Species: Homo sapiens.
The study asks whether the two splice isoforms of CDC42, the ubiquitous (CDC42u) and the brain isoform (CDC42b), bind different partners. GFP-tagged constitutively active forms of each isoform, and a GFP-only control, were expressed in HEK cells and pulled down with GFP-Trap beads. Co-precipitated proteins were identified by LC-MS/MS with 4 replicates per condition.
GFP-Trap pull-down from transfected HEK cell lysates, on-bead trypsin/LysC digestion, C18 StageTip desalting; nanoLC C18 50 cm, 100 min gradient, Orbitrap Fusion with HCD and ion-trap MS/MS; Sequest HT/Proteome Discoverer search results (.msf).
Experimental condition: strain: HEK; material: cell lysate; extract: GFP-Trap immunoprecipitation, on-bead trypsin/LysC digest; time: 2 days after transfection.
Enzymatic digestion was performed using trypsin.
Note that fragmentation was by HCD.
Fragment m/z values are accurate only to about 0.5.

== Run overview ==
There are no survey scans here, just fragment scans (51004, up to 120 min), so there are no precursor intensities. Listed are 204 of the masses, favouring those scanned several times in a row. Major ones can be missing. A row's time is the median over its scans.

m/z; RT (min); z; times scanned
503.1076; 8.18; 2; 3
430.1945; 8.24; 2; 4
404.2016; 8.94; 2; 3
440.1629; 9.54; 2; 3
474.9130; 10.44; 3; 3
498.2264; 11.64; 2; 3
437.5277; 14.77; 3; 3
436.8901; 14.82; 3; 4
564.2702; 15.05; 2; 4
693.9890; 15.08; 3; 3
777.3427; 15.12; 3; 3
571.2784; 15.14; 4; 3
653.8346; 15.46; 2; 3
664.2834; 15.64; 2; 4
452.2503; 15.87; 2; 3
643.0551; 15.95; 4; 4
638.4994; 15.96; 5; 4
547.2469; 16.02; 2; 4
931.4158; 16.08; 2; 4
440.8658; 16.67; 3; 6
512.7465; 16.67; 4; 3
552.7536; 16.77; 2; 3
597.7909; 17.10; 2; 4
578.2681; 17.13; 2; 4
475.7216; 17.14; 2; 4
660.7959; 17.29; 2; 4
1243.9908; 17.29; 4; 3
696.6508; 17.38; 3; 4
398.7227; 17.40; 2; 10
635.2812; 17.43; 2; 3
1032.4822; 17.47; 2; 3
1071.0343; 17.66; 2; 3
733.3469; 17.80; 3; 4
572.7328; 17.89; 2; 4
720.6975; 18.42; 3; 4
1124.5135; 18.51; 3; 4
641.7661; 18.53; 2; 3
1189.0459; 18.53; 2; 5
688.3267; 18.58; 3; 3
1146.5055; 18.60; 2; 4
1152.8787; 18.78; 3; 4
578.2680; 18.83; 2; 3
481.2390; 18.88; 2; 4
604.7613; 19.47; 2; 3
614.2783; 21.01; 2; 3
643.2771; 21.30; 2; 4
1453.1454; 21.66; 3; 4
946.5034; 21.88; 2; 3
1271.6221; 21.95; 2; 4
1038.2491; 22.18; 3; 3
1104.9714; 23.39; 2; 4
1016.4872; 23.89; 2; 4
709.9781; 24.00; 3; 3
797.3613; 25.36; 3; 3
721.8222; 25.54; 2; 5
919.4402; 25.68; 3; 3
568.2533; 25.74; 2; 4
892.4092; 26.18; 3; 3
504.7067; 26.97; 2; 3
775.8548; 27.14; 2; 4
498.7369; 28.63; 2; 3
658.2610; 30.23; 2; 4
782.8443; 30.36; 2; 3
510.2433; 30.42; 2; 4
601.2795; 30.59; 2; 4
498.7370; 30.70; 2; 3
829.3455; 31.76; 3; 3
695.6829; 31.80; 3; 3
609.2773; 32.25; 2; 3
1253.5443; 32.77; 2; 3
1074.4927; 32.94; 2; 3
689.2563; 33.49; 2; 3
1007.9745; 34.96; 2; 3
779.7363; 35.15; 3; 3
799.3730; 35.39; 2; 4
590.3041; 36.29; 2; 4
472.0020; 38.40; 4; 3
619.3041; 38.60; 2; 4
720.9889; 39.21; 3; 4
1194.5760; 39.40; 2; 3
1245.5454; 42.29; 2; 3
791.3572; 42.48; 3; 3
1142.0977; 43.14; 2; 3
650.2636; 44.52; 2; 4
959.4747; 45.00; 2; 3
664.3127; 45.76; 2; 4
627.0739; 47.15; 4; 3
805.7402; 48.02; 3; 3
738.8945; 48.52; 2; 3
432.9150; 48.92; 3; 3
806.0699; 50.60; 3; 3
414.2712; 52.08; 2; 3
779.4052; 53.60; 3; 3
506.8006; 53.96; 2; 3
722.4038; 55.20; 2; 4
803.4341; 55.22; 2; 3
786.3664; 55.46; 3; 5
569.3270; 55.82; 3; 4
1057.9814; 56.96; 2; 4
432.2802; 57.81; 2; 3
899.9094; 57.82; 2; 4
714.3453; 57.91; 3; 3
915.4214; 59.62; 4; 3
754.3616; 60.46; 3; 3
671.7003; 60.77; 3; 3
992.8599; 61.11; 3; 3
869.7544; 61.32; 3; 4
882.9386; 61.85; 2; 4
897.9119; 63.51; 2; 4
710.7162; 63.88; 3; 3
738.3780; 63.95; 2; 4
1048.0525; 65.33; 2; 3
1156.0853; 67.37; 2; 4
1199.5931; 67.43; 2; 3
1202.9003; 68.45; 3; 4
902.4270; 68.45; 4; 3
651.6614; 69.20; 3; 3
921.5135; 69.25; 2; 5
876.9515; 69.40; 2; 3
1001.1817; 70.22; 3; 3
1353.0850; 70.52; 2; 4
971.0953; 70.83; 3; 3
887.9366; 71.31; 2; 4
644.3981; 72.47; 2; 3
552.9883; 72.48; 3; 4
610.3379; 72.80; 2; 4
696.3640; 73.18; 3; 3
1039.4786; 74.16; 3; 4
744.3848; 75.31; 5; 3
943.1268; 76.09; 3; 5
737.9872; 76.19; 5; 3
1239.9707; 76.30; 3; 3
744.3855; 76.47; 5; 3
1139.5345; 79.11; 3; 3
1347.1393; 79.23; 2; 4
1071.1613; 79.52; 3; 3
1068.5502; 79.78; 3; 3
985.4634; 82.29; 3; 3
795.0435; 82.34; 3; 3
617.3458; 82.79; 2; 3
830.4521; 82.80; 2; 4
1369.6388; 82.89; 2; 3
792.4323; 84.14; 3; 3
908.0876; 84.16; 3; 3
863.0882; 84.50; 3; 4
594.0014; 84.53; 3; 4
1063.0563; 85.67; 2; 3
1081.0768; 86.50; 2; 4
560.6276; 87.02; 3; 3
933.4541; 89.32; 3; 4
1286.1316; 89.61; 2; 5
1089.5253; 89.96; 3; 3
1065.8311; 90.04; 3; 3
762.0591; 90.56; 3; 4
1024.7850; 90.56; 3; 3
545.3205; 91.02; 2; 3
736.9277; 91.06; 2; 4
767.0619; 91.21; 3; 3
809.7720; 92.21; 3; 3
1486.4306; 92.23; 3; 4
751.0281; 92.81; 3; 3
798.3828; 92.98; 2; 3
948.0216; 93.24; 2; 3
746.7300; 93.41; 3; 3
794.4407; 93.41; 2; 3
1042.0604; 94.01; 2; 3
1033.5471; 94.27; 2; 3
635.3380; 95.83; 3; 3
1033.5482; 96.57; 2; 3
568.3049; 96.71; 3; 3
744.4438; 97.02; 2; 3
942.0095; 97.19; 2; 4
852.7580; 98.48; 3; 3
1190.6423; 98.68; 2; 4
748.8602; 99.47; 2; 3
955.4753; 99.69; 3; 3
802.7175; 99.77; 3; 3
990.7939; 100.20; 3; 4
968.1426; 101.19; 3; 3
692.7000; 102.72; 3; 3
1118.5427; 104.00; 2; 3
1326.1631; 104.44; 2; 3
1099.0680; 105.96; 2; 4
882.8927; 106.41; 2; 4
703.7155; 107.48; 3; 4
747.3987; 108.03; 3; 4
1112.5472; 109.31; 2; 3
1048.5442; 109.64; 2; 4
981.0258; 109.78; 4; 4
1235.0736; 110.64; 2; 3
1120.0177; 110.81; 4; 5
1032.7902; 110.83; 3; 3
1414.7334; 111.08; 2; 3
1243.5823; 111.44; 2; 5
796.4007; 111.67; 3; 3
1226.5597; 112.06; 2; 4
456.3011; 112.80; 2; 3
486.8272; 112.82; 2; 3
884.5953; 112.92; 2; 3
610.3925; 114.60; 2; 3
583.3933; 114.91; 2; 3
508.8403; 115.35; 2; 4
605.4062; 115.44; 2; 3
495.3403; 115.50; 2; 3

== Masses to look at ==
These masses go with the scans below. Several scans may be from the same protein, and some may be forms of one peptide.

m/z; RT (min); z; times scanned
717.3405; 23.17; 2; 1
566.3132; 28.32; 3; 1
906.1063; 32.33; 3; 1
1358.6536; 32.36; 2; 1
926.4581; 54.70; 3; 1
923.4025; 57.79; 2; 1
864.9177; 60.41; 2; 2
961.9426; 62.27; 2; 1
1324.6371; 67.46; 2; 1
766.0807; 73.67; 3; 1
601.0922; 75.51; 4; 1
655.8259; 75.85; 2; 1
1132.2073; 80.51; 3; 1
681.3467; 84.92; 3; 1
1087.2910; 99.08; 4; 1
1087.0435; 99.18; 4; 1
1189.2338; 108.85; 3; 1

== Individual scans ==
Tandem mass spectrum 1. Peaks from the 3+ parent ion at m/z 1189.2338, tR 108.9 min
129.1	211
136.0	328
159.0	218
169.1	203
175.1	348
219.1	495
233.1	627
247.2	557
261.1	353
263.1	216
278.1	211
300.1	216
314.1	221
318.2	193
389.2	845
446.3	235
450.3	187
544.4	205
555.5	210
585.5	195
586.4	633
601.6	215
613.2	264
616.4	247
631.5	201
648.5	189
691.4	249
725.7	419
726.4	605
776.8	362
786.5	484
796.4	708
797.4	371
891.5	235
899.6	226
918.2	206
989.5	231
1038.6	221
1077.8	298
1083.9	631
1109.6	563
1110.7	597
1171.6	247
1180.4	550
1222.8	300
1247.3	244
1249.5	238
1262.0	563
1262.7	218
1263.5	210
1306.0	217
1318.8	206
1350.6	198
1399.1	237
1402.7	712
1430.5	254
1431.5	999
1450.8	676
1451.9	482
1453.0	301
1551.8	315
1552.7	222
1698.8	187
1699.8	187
Marked peaks: 175.1 y(1), 616.4 y(5), 786.5 y(7), 1109.6 y(9), 555.5 y(9)^2+, 1450.8 y(12), 1551.8 y(13), 1698.8 y(14), 899.6 y(15)^2+, 1180.4 y(20)^2+, 1262.0 y(21)^2+, 1430.5 y(25)^2+, 1083.9 y(28)^3+, 247.2 b(2), 318.2 b(3), 300.1 b(3)-H2O, 219.1 a(2), 136.0 immonium Y, 159.0 immonium W, 1451.9 y(12) 13C, 1552.7 y(13) 13C, 1699.8 y(14) 13C
Likeliest peptide: DMAPYQGPALYVYNNAVFTPEDWHGIQEIAR
Reliability: 90%
Could also be: n/a

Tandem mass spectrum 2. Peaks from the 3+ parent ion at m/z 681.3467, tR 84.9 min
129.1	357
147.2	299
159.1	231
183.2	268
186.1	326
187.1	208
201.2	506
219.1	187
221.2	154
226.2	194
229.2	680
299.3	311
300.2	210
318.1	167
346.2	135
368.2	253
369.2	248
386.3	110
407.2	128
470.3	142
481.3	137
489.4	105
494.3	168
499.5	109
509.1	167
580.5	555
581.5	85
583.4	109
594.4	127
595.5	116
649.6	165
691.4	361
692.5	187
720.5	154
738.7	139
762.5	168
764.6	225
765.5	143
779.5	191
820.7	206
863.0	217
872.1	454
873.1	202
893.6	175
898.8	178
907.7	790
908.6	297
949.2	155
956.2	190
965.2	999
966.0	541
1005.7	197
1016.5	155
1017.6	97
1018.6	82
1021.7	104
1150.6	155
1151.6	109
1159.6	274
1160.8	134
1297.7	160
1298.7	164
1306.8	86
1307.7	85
Marked peaks: 147.2 y(1), 407.2 y(3), 494.3 y(4), 779.5 y(6), 893.6 y(7), 1021.7 y(8), 1150.6 y(9), 1297.7 y(10), 649.6 y(10)^2+, 764.6 y(12)^2+, 872.1 y(14)^2+, 907.7 y(15)^2+, 965.2 y(16)^2+, 229.2 b(2), 129.1 y(1)-H2O, 762.5 y(6)-NH3, 201.2 a(2), 159.1 immonium W, 1151.6 y(9) 13C, 1298.7 y(10) 13C
Likeliest peptide: IDASQTEFEKNVWSFLK
Reliability: 99%
Could also be: n/a

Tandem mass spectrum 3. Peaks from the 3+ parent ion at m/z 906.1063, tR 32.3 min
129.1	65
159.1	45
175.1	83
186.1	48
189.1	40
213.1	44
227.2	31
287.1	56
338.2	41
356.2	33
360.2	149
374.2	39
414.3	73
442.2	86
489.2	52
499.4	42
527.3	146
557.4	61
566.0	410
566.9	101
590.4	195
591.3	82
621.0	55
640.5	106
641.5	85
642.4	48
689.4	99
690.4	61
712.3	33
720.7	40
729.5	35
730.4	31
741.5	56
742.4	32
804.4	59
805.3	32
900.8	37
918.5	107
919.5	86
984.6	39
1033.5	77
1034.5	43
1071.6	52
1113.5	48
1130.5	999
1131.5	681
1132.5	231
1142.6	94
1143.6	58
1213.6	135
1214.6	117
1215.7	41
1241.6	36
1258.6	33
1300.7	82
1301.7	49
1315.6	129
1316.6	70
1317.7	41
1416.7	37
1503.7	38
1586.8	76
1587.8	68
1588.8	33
Marked peaks: 175.1 y(1), 360.2 y(3), 489.2 y(4), 590.4 y(5), 689.4 y(6), 804.4 y(7), 918.5 y(8), 1033.5 y(9), 1130.5 y(10), 566.0 y(10)^2+, 1258.6 y(11), 1315.6 y(12), 1416.7 y(13), 1503.7 y(14), 414.3 b(4), 527.3 b(5), 640.5 b(6), 741.5 b(7), 984.6 b(9), 1071.6 b(10), 1142.6 b(11), 1213.6 b(12), 1300.7 b(13), 1586.8 b(16), 1113.5 y(10)-NH3, 1241.6 y(11)-NH3, 287.1 a(3), 591.3 y(5) 13C, 742.4 b(7) 13C, 805.3 y(7) 13C, 1034.5 y(9) 13C, 1131.5 y(10) 13C, 1143.6 b(11) 13C, 1214.6 b(12) 13C, 1301.7 b(13) 13C, 1316.6 y(12) 13C, 1587.8 b(16) 13C
Likeliest peptide: KEGVILTNESAASTGQPDNDVTEGQR
Reliability: 99%
Could also be: n/a

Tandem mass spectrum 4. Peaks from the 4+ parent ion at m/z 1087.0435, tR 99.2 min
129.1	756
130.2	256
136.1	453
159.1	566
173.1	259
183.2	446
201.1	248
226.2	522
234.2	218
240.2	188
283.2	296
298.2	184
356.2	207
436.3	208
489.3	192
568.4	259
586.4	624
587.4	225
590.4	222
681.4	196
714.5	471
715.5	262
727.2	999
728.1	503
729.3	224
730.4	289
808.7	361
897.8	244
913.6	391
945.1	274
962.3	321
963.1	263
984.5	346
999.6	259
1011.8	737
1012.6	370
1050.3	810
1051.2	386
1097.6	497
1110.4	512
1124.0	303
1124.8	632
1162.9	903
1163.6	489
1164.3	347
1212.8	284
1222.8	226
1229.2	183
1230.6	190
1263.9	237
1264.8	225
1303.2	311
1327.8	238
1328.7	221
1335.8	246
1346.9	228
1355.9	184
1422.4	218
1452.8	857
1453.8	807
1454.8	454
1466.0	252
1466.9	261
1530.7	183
Marked peaks: 489.3 y(4), 590.4 y(5), 913.6 y(7), 984.5 y(8), 1097.6 y(9), 1452.8 y(12), 945.1 y(15)^2+, 1162.9 y(19)^2+, 1303.2 y(33)^3+, 568.4 b(4), 681.4 b(5), 962.3 b(16)^2+, 1011.8 b(17)^2+, 1124.0 b(19)^2+, 1229.2 b(21)^2+, 1163.6 b(20)-H2O^2+, 1263.9 b(22)-H2O^2+, 283.2 a(2), 727.2 y(6) or y(12)^2+, 808.7 y(20)^3+ or y(13)^2+, 136.1 immonium Y, 159.1 immonium W, 1453.8 y(12) 13C
Likeliest peptide: YFKELEDLEVDGQKVEVPQPLSWYPEELAWHTNLSR
Reliability: 99%
Could also be: n/a

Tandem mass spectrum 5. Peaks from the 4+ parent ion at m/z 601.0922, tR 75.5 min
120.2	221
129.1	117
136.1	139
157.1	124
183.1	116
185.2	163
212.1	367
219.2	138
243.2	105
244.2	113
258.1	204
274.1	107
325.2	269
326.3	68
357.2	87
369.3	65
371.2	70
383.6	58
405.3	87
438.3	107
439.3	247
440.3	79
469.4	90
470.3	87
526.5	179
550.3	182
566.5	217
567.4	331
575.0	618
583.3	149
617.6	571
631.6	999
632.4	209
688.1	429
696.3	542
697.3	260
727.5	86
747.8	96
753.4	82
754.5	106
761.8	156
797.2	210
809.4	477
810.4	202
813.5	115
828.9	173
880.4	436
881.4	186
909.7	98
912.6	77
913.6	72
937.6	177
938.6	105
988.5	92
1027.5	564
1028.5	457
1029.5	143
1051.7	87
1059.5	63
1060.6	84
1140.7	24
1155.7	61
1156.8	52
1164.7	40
Marked peaks: 439.3 y(3), 567.4 y(4), 696.3 y(5), 809.4 y(6), 405.3 y(6)^2+, 880.4 y(7), 1027.5 y(8), 1140.7 y(9), 369.3 b(3), 727.5 b(6), 937.6 b(8), 469.4 b(8)^2+, 575.0 b(10)^2+, 383.6 b(10)^3+, 631.6 b(11)^2+, 688.1 b(12)^2+, 761.8 b(13)^2+, 797.2 b(14)^2+, 129.1 y(1)-H2O, 258.1 y(2)-H2O, 185.2 a(2) or b(3)^2+, 120.2 immonium F, 136.1 immonium Y, 440.3 y(3) 13C, 697.3 y(5) 13C, 810.4 y(6) 13C, 881.4 y(7) 13C, 938.6 b(8) 13C, 1028.5 y(8) 13C
Likeliest peptide: VLRETKPIPNLIFAIEQYEK
Reliability: 99%
Could also be: n/a

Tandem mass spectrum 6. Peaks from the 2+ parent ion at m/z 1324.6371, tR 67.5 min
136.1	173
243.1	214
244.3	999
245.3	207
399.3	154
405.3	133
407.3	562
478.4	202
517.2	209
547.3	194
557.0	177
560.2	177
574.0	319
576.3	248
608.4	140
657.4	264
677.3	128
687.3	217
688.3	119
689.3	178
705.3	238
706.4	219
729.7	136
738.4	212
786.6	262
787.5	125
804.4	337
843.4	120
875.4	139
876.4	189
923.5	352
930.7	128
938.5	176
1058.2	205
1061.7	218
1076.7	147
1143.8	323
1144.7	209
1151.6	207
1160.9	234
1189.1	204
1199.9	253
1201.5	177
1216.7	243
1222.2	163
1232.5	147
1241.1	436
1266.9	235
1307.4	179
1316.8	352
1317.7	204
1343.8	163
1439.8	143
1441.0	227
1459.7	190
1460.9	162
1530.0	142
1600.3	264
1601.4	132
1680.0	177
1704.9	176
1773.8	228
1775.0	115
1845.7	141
Marked peaks: 244.3 y(2), 407.3 y(3), 478.4 y(4), 1343.8 y(12), 729.7 y(14)^2+, 1773.8 y(18), 705.3 b(7), 804.4 b(8), 875.4 b(9), 689.3 y(6)-NH3, 1439.8 y(14)-H2O, 517.2 b(5)-H2O, 687.3 b(7)-H2O, 786.6 b(8)-H2O, 677.3 a(7), 136.1 immonium Y, 1775.0 y(18) 13C
Likeliest peptide: EGGQYGLVAACAAGGQGHAMIVEAYPK
Reliability: 90%
Could also be: n/a

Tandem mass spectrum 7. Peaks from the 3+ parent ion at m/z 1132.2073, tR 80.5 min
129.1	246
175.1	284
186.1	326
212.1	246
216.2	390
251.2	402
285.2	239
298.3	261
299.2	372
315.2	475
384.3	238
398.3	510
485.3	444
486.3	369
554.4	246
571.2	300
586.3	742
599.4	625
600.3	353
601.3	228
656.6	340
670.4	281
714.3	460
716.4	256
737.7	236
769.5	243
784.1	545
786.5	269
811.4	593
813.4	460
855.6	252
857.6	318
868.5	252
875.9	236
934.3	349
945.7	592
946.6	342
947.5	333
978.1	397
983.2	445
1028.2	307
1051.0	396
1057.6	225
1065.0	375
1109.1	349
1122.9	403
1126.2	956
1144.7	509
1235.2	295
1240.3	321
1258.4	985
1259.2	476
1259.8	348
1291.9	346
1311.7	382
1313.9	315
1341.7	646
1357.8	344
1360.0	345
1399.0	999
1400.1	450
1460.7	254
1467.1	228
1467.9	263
Marked peaks: 175.1 y(1), 786.5 y(6), 554.4 y(9)^2+, 1341.7 y(11), 934.3 y(16)^2+, 1467.1 y(26)^2+, 186.1 b(2), 315.2 b(3), 599.4 b(5), 714.3 b(6), 813.4 b(7), 1258.4 b(11), 1357.8 b(12), 769.5 y(6)-NH3, 1460.7 y(12)-H2O, 298.3 b(3)-NH3, 670.4 b(12)-H2O^2+, 857.6 y(7) or b(16)^2+, 1126.2 prec-H2O^3+
Likeliest peptide: ANEFHDVNCEVVAVSVDSHFSHLAWINTPR isolated at M+1
Reliability: 90%
Could also be: n/a

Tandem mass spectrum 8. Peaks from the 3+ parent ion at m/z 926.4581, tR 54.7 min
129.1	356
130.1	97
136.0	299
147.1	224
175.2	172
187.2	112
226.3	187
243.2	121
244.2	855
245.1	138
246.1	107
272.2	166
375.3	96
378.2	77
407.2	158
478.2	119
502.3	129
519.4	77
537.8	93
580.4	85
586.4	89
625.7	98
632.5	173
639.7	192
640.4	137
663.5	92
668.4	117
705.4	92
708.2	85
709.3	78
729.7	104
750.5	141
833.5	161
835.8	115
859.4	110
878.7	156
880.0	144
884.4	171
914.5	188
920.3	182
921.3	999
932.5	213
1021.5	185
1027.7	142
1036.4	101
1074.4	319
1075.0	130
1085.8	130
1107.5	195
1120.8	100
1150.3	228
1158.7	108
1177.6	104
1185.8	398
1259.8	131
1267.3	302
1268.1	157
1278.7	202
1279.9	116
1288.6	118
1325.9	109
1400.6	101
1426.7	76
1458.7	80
Marked peaks: 147.1 y(1), 244.2 y(2), 407.2 y(3), 478.2 y(4), 1021.5 y(9), 1158.7 y(10), 1400.6 y(13), 729.7 y(14)^2+, 705.4 y(22)^3+, 833.5 b(8), 932.5 b(9), 502.3 b(10)^2+, 1074.4 b(11), 537.8 b(11)^2+, 1177.6 b(12), 1036.4 b(22)^2+, 1085.8 b(23)^2+, 1150.3 b(24)^2+, 1185.8 b(25)^2+, 1267.3 b(26)^2+, 129.1 y(1)-H2O, 920.3 prec-H2O^3+, 136.0 immonium Y
Likeliest peptide: KEGGQYGLVAACAAGGQGHAMIVEAYPK isolated at M+1
Reliability: 85%
Could also be: n/a

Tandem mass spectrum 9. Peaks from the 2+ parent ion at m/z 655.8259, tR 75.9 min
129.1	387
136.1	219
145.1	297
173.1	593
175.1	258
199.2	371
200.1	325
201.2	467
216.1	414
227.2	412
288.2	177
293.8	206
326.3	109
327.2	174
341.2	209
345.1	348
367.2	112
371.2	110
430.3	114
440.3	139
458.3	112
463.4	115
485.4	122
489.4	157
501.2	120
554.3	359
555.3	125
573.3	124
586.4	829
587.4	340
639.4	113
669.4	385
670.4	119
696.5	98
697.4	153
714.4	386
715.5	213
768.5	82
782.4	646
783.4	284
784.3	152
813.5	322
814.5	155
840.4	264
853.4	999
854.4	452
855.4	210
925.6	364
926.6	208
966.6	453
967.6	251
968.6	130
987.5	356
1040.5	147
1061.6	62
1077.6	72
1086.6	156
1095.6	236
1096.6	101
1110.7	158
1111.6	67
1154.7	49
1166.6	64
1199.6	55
Marked peaks: 175.1 y(1), 554.3 y(4), 669.4 y(5), 782.4 y(6), 853.4 y(7), 966.6 y(8), 1095.6 y(9), 1166.6 y(10), 145.1 b(2), 216.1 b(3), 345.1 b(4), 458.3 b(5), 1077.6 y(9)-H2O, 327.2 b(4)-H2O, 440.3 b(5)-H2O, 430.3 a(5), 136.1 immonium Y, 555.3 y(4) 13C, 670.4 y(5) 13C, 783.4 y(6) 13C, 854.4 y(7) 13C, 967.6 y(8) 13C, 1096.6 y(9) 13C
Likeliest peptide: SGAELALDYLCR
Reliability: 90%
Could also be: n/a

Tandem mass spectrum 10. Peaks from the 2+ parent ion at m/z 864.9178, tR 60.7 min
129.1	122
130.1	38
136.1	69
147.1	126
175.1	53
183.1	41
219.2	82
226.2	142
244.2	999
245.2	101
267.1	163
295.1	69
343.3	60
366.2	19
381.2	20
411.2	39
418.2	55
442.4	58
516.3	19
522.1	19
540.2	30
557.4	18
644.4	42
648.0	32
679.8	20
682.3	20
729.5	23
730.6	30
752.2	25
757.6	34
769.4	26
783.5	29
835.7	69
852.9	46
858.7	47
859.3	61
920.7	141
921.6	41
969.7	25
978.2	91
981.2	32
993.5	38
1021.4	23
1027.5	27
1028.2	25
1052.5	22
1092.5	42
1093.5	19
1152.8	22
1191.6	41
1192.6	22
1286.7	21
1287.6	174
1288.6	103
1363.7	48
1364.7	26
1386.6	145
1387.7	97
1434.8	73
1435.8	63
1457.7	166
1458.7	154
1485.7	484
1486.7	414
Marked peaks: none made
Likeliest peptide: not identified

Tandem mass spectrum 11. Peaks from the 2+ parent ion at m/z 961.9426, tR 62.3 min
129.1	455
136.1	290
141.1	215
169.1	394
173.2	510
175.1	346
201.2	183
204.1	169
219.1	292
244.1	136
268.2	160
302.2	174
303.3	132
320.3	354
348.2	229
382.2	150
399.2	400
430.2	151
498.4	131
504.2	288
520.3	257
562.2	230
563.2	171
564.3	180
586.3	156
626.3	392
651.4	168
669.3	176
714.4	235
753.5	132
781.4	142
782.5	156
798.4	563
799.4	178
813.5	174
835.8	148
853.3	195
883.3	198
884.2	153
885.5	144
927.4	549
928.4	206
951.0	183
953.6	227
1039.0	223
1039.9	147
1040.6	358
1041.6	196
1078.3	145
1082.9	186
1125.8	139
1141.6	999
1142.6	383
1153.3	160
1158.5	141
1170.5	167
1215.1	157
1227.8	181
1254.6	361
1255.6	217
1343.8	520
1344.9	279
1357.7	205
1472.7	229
Marked peaks: 175.1 y(1), 399.2 y(3), 498.4 y(4), 626.3 y(5), 798.4 y(7), 927.4 y(8), 1040.6 y(9), 1141.6 y(10), 1254.6 y(11), 1357.7 y(12), 1472.7 y(13), 219.1 b(2), 320.3 b(3), 669.3 b(6), 883.3 b(8), 382.2 y(3)-NH3, 781.4 y(7)-NH3, 201.2 b(2)-H2O, 302.2 b(3)-H2O, 651.4 b(6)-H2O, 799.4 y(7) 13C, 928.4 y(8) 13C, 1041.6 y(9) 13C, 1142.6 y(10) 13C, 1255.6 y(11) 13C
Likeliest peptide: AFTMDCITLEGDQVSHR
Reliability: 90%
Could also be: n/a

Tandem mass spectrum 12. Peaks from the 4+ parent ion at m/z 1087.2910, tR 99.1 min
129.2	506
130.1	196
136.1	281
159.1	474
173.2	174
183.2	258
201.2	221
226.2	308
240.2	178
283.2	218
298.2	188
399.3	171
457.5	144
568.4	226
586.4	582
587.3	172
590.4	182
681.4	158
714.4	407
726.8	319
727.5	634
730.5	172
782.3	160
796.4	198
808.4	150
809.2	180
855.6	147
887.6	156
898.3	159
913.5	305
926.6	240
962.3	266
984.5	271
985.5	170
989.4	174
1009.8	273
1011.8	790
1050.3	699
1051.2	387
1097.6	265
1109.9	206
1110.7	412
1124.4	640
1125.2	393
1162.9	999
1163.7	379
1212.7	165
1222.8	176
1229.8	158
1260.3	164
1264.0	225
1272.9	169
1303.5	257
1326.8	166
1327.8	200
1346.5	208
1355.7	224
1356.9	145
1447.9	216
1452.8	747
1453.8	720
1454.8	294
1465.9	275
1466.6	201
Marked peaks: 590.4 y(5), 727.5 y(6), 913.5 y(7), 457.5 y(7)^2+, 984.5 y(8), 1097.6 y(9), 1355.7 y(11), 1452.8 y(12), 726.8 y(12)^2+, 808.4 y(13)^2+, 1050.3 y(17)^2+, 1162.9 y(19)^2+, 1212.7 y(20)^2+, 1326.8 y(22)^2+, 989.4 y(25)^3+, 1222.8 y(31)^3+, 1303.5 y(33)^3+, 568.4 b(4), 681.4 b(5), 962.3 b(16)^2+, 1011.8 b(17)^2+, 1124.4 b(19)^2+, 1229.8 b(21)^2+, 1447.9 b(24)^2+, 283.2 a(2), 136.1 immonium Y, 159.1 immonium W, 985.5 y(8) 13C, 1356.9 y(11) 13C, 1453.8 y(12) 13C
Likeliest peptide: YFKELEDLEVDGQKVEVPQ[Deamidated]PLSWYPEELAWHTNLSR
Reliability: 45%
Could also be: YFKELEDLEVDGQKVEVPQPLSWYPEELAWHTNLSR isolated at M+1 (30%); YFKELEDLEVDGQ[Deamidated]KVEVPQPLSWYPEELAWHTNLSR (15%)

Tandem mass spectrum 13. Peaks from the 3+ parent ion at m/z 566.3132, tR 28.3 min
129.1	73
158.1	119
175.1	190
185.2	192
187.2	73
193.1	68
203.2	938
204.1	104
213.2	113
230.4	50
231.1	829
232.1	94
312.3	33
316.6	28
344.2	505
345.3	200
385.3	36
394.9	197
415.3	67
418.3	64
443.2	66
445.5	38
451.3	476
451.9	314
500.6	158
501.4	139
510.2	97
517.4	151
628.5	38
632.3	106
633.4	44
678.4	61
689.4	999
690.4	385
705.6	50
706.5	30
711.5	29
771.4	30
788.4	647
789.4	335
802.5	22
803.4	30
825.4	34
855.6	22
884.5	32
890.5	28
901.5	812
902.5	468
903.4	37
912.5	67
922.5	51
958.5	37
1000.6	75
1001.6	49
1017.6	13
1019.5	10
Marked peaks: 632.3 b(5), 129.1 y(1)-H2O, 187.2 y(2)-NH3, 501.4 b(4)-H2O, 689.4 y(6) or b(6)
Likeliest peptide: YLELLGYRKEDLGK
Reliability: 90%
Could also be: n/a

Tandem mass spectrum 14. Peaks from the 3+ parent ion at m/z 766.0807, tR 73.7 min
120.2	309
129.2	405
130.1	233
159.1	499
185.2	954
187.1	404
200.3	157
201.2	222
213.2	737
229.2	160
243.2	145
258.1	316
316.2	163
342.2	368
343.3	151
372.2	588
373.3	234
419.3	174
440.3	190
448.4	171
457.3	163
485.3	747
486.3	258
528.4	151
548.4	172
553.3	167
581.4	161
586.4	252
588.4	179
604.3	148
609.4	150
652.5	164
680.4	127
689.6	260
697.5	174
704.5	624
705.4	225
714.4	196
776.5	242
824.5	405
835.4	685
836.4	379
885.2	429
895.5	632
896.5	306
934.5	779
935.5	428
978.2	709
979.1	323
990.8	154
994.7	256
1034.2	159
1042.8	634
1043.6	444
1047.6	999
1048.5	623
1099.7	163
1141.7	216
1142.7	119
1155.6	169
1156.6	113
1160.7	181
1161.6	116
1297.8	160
Marked peaks: 604.3 y(5), 824.5 y(7), 895.5 y(8), 448.4 y(8)^2+, 994.7 y(9), 1141.7 y(10), 1297.8 y(12), 885.2 y(16)^2+, 978.2 y(17)^2+, 1042.8 y(18)^2+, 213.2 b(2), 342.2 b(3), 528.4 b(4), 1155.6 b(10), 129.2 y(1)-H2O, 457.3 y(4)-H2O, 586.4 y(5)-H2O, 185.2 a(2), 120.2 immonium F, 159.1 immonium W, 896.5 y(8) 13C, 1142.7 y(10) 13C, 1156.6 b(10) 13C
Likeliest peptide: VLEWIDDKGVFVAGYESLKK
Reliability: 90%
Could also be: n/a

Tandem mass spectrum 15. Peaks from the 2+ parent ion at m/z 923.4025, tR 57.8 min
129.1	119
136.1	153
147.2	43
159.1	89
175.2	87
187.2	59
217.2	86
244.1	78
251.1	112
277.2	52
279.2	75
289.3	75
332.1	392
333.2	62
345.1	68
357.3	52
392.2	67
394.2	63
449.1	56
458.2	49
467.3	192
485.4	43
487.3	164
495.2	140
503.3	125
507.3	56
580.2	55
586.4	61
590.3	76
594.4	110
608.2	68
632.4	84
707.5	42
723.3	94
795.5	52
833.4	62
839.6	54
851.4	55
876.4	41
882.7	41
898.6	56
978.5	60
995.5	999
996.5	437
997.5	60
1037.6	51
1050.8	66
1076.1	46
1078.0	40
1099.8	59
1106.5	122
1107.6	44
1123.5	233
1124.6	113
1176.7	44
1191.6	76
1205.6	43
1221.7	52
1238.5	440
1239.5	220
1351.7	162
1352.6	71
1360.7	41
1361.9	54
Marked peaks: 175.2 y(1), 289.3 y(2), 503.3 y(4), 632.4 y(5), 795.5 y(6), 898.6 y(7), 995.5 y(8), 1123.5 y(9), 1238.5 y(10), 1351.7 y(11), 217.2 b(2), 332.1 b(3), 495.2 b(4), 608.2 b(5), 723.3 b(6), 851.4 b(7), 485.4 y(4)-H2O, 978.5 y(8)-NH3, 1106.5 y(9)-NH3, 590.3 b(5)-H2O, 833.4 b(7)-H2O, 467.3 a(4), 580.2 a(5), 136.1 immonium Y, 996.5 y(8) 13C, 1107.6 y(9)-NH3 13C, 1124.6 y(9) 13C, 1239.5 y(10) 13C, 1352.6 y(11) 13C
Likeliest peptide: TDDYLDQPCYETINR
Reliability: 90%
Could also be: n/a

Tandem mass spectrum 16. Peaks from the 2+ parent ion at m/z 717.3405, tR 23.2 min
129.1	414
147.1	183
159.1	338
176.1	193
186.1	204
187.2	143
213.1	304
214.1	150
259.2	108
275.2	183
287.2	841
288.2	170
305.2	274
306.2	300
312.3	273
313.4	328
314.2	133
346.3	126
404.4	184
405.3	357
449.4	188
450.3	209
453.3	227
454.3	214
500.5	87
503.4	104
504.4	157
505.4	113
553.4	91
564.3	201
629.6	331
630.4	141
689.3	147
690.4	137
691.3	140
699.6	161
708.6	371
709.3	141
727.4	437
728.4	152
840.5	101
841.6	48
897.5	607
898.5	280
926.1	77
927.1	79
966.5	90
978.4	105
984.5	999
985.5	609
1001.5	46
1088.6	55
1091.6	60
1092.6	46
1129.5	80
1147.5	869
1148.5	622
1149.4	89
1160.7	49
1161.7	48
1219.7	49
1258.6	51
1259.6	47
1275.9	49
Marked peaks: 147.1 y(1), 275.2 y(2), 346.3 y(3), 564.3 y(5), 727.4 y(6), 840.5 y(7), 897.5 y(8), 984.5 y(9), 1147.5 y(10), 159.1 b(2), 287.2 b(3), 450.3 b(4), 1088.6 b(10), 129.1 y(1)-H2O, 966.5 y(9)-H2O, 1129.5 y(10)-H2O, 1258.6 y(11)-NH3, 689.3 b(7)-H2O, 259.2 a(3), 449.4 y(4) or y(8)^2+, 708.6 prec-H2O^2+, 728.4 y(6) 13C, 841.6 y(7) 13C, 898.5 y(8) 13C, 1148.5 y(10) 13C
Likeliest peptide: TGQYSGIYDCAKK
Reliability: 90%
Could also be: n/a

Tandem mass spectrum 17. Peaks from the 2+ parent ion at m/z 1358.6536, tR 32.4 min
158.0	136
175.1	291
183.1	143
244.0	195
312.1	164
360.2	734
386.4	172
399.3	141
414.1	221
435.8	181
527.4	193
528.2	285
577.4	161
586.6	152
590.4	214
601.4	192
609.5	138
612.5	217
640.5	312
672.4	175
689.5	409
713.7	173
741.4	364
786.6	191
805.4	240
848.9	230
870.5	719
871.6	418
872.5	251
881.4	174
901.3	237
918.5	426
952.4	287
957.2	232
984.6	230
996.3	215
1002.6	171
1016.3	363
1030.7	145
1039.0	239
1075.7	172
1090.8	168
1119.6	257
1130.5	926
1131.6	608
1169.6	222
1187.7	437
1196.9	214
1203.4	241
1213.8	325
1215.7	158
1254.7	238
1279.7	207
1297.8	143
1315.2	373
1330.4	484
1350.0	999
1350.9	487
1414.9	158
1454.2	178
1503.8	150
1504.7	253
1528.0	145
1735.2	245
Same neutral mass as scan 3, in a different charge state and at about the same time. Recurring here: scan 3's b(12), y(1), y(3), y(5), y(6), y(8), y(10) and y(14).
Marked peaks: 175.1 y(1), 360.2 y(3), 590.4 y(5), 689.5 y(6), 918.5 y(8), 1130.5 y(10), 1503.8 y(14), 1039.0 y(20)^2+, 414.1 b(4), 527.4 b(5), 640.5 b(6), 741.4 b(7), 984.6 b(9), 1213.8 b(12), 957.2 b(19)^2+, 672.4 y(6)-NH3, 901.3 y(8)-NH3, 386.4 a(4), 612.5 a(6), 1350.0 prec-H2O^2+, 1131.6 y(10) 13C
Likeliest peptide: KEGVILTNESAASTGQPDNDVTEGQR
Reliability: 99%
Could also be: n/a

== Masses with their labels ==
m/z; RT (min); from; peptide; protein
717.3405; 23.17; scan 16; TGQYSGIYDCAKK; SLC25A24
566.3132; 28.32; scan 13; YLELLGYRKEDLGK; SEC31A
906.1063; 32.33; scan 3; KEGVILTNESAASTGQPDNDVTEGQR; NSUN2
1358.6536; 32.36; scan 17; KEGVILTNESAASTGQPDNDVTEGQR; NSUN2
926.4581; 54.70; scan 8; KEGGQYGLVAACAAGGQGHAMIVEAYPK isolated at M+1; HADHB
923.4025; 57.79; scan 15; TDDYLDQPCYETINR; GDI2
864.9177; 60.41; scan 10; unassigned; -
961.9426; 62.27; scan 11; AFTMDCITLEGDQVSHR; SMC3
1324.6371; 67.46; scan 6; EGGQYGLVAACAAGGQGHAMIVEAYPK; HADHB
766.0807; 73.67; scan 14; VLEWIDDKGVFVAGYESLKK; WDR73
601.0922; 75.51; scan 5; VLRETKPIPNLIFAIEQYEK; FANCI
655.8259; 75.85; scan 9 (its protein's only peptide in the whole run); SGAELALDYLCR; CHLSN (rests on one peptide)
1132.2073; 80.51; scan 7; ANEFHDVNCEVVAVSVDSHFSHLAWINTPR isolated at M+1; PRDX3
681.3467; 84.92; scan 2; IDASQTEFEKNVWSFLK; SEC31A
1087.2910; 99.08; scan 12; YFKELEDLEVDGQKVEVPQ[Deamidated]PLSWYPEELAWHTNLSR (modification uncertain); NSUN2
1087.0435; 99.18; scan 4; YFKELEDLEVDGQKVEVPQPLSWYPEELAWHTNLSR; NSUN2
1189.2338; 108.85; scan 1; DMAPYQGPALYVYNNAVFTPEDWHGIQEIAR; SACS

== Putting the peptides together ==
- Scans 2 and 13: 2 peptides of Protein transport protein Sec31A (SEC31A, O94979). These scans cover residues 462-478 and 489-502 of its 1220 residues.
- Scans 3, 4, 12 and 17: 2 peptides of RNA cytosine C(5)-methyltransferase NSUN2 (NSUN2, Q08J23). These scans cover residues 98-133 and 712-737 of its 767 residues.
- Scans 6 and 8: 2 peptides of Trifunctional enzyme subunit beta, mitochondrial (HADHB, P55084). These scans cover residues 447-474 of its 474 residues.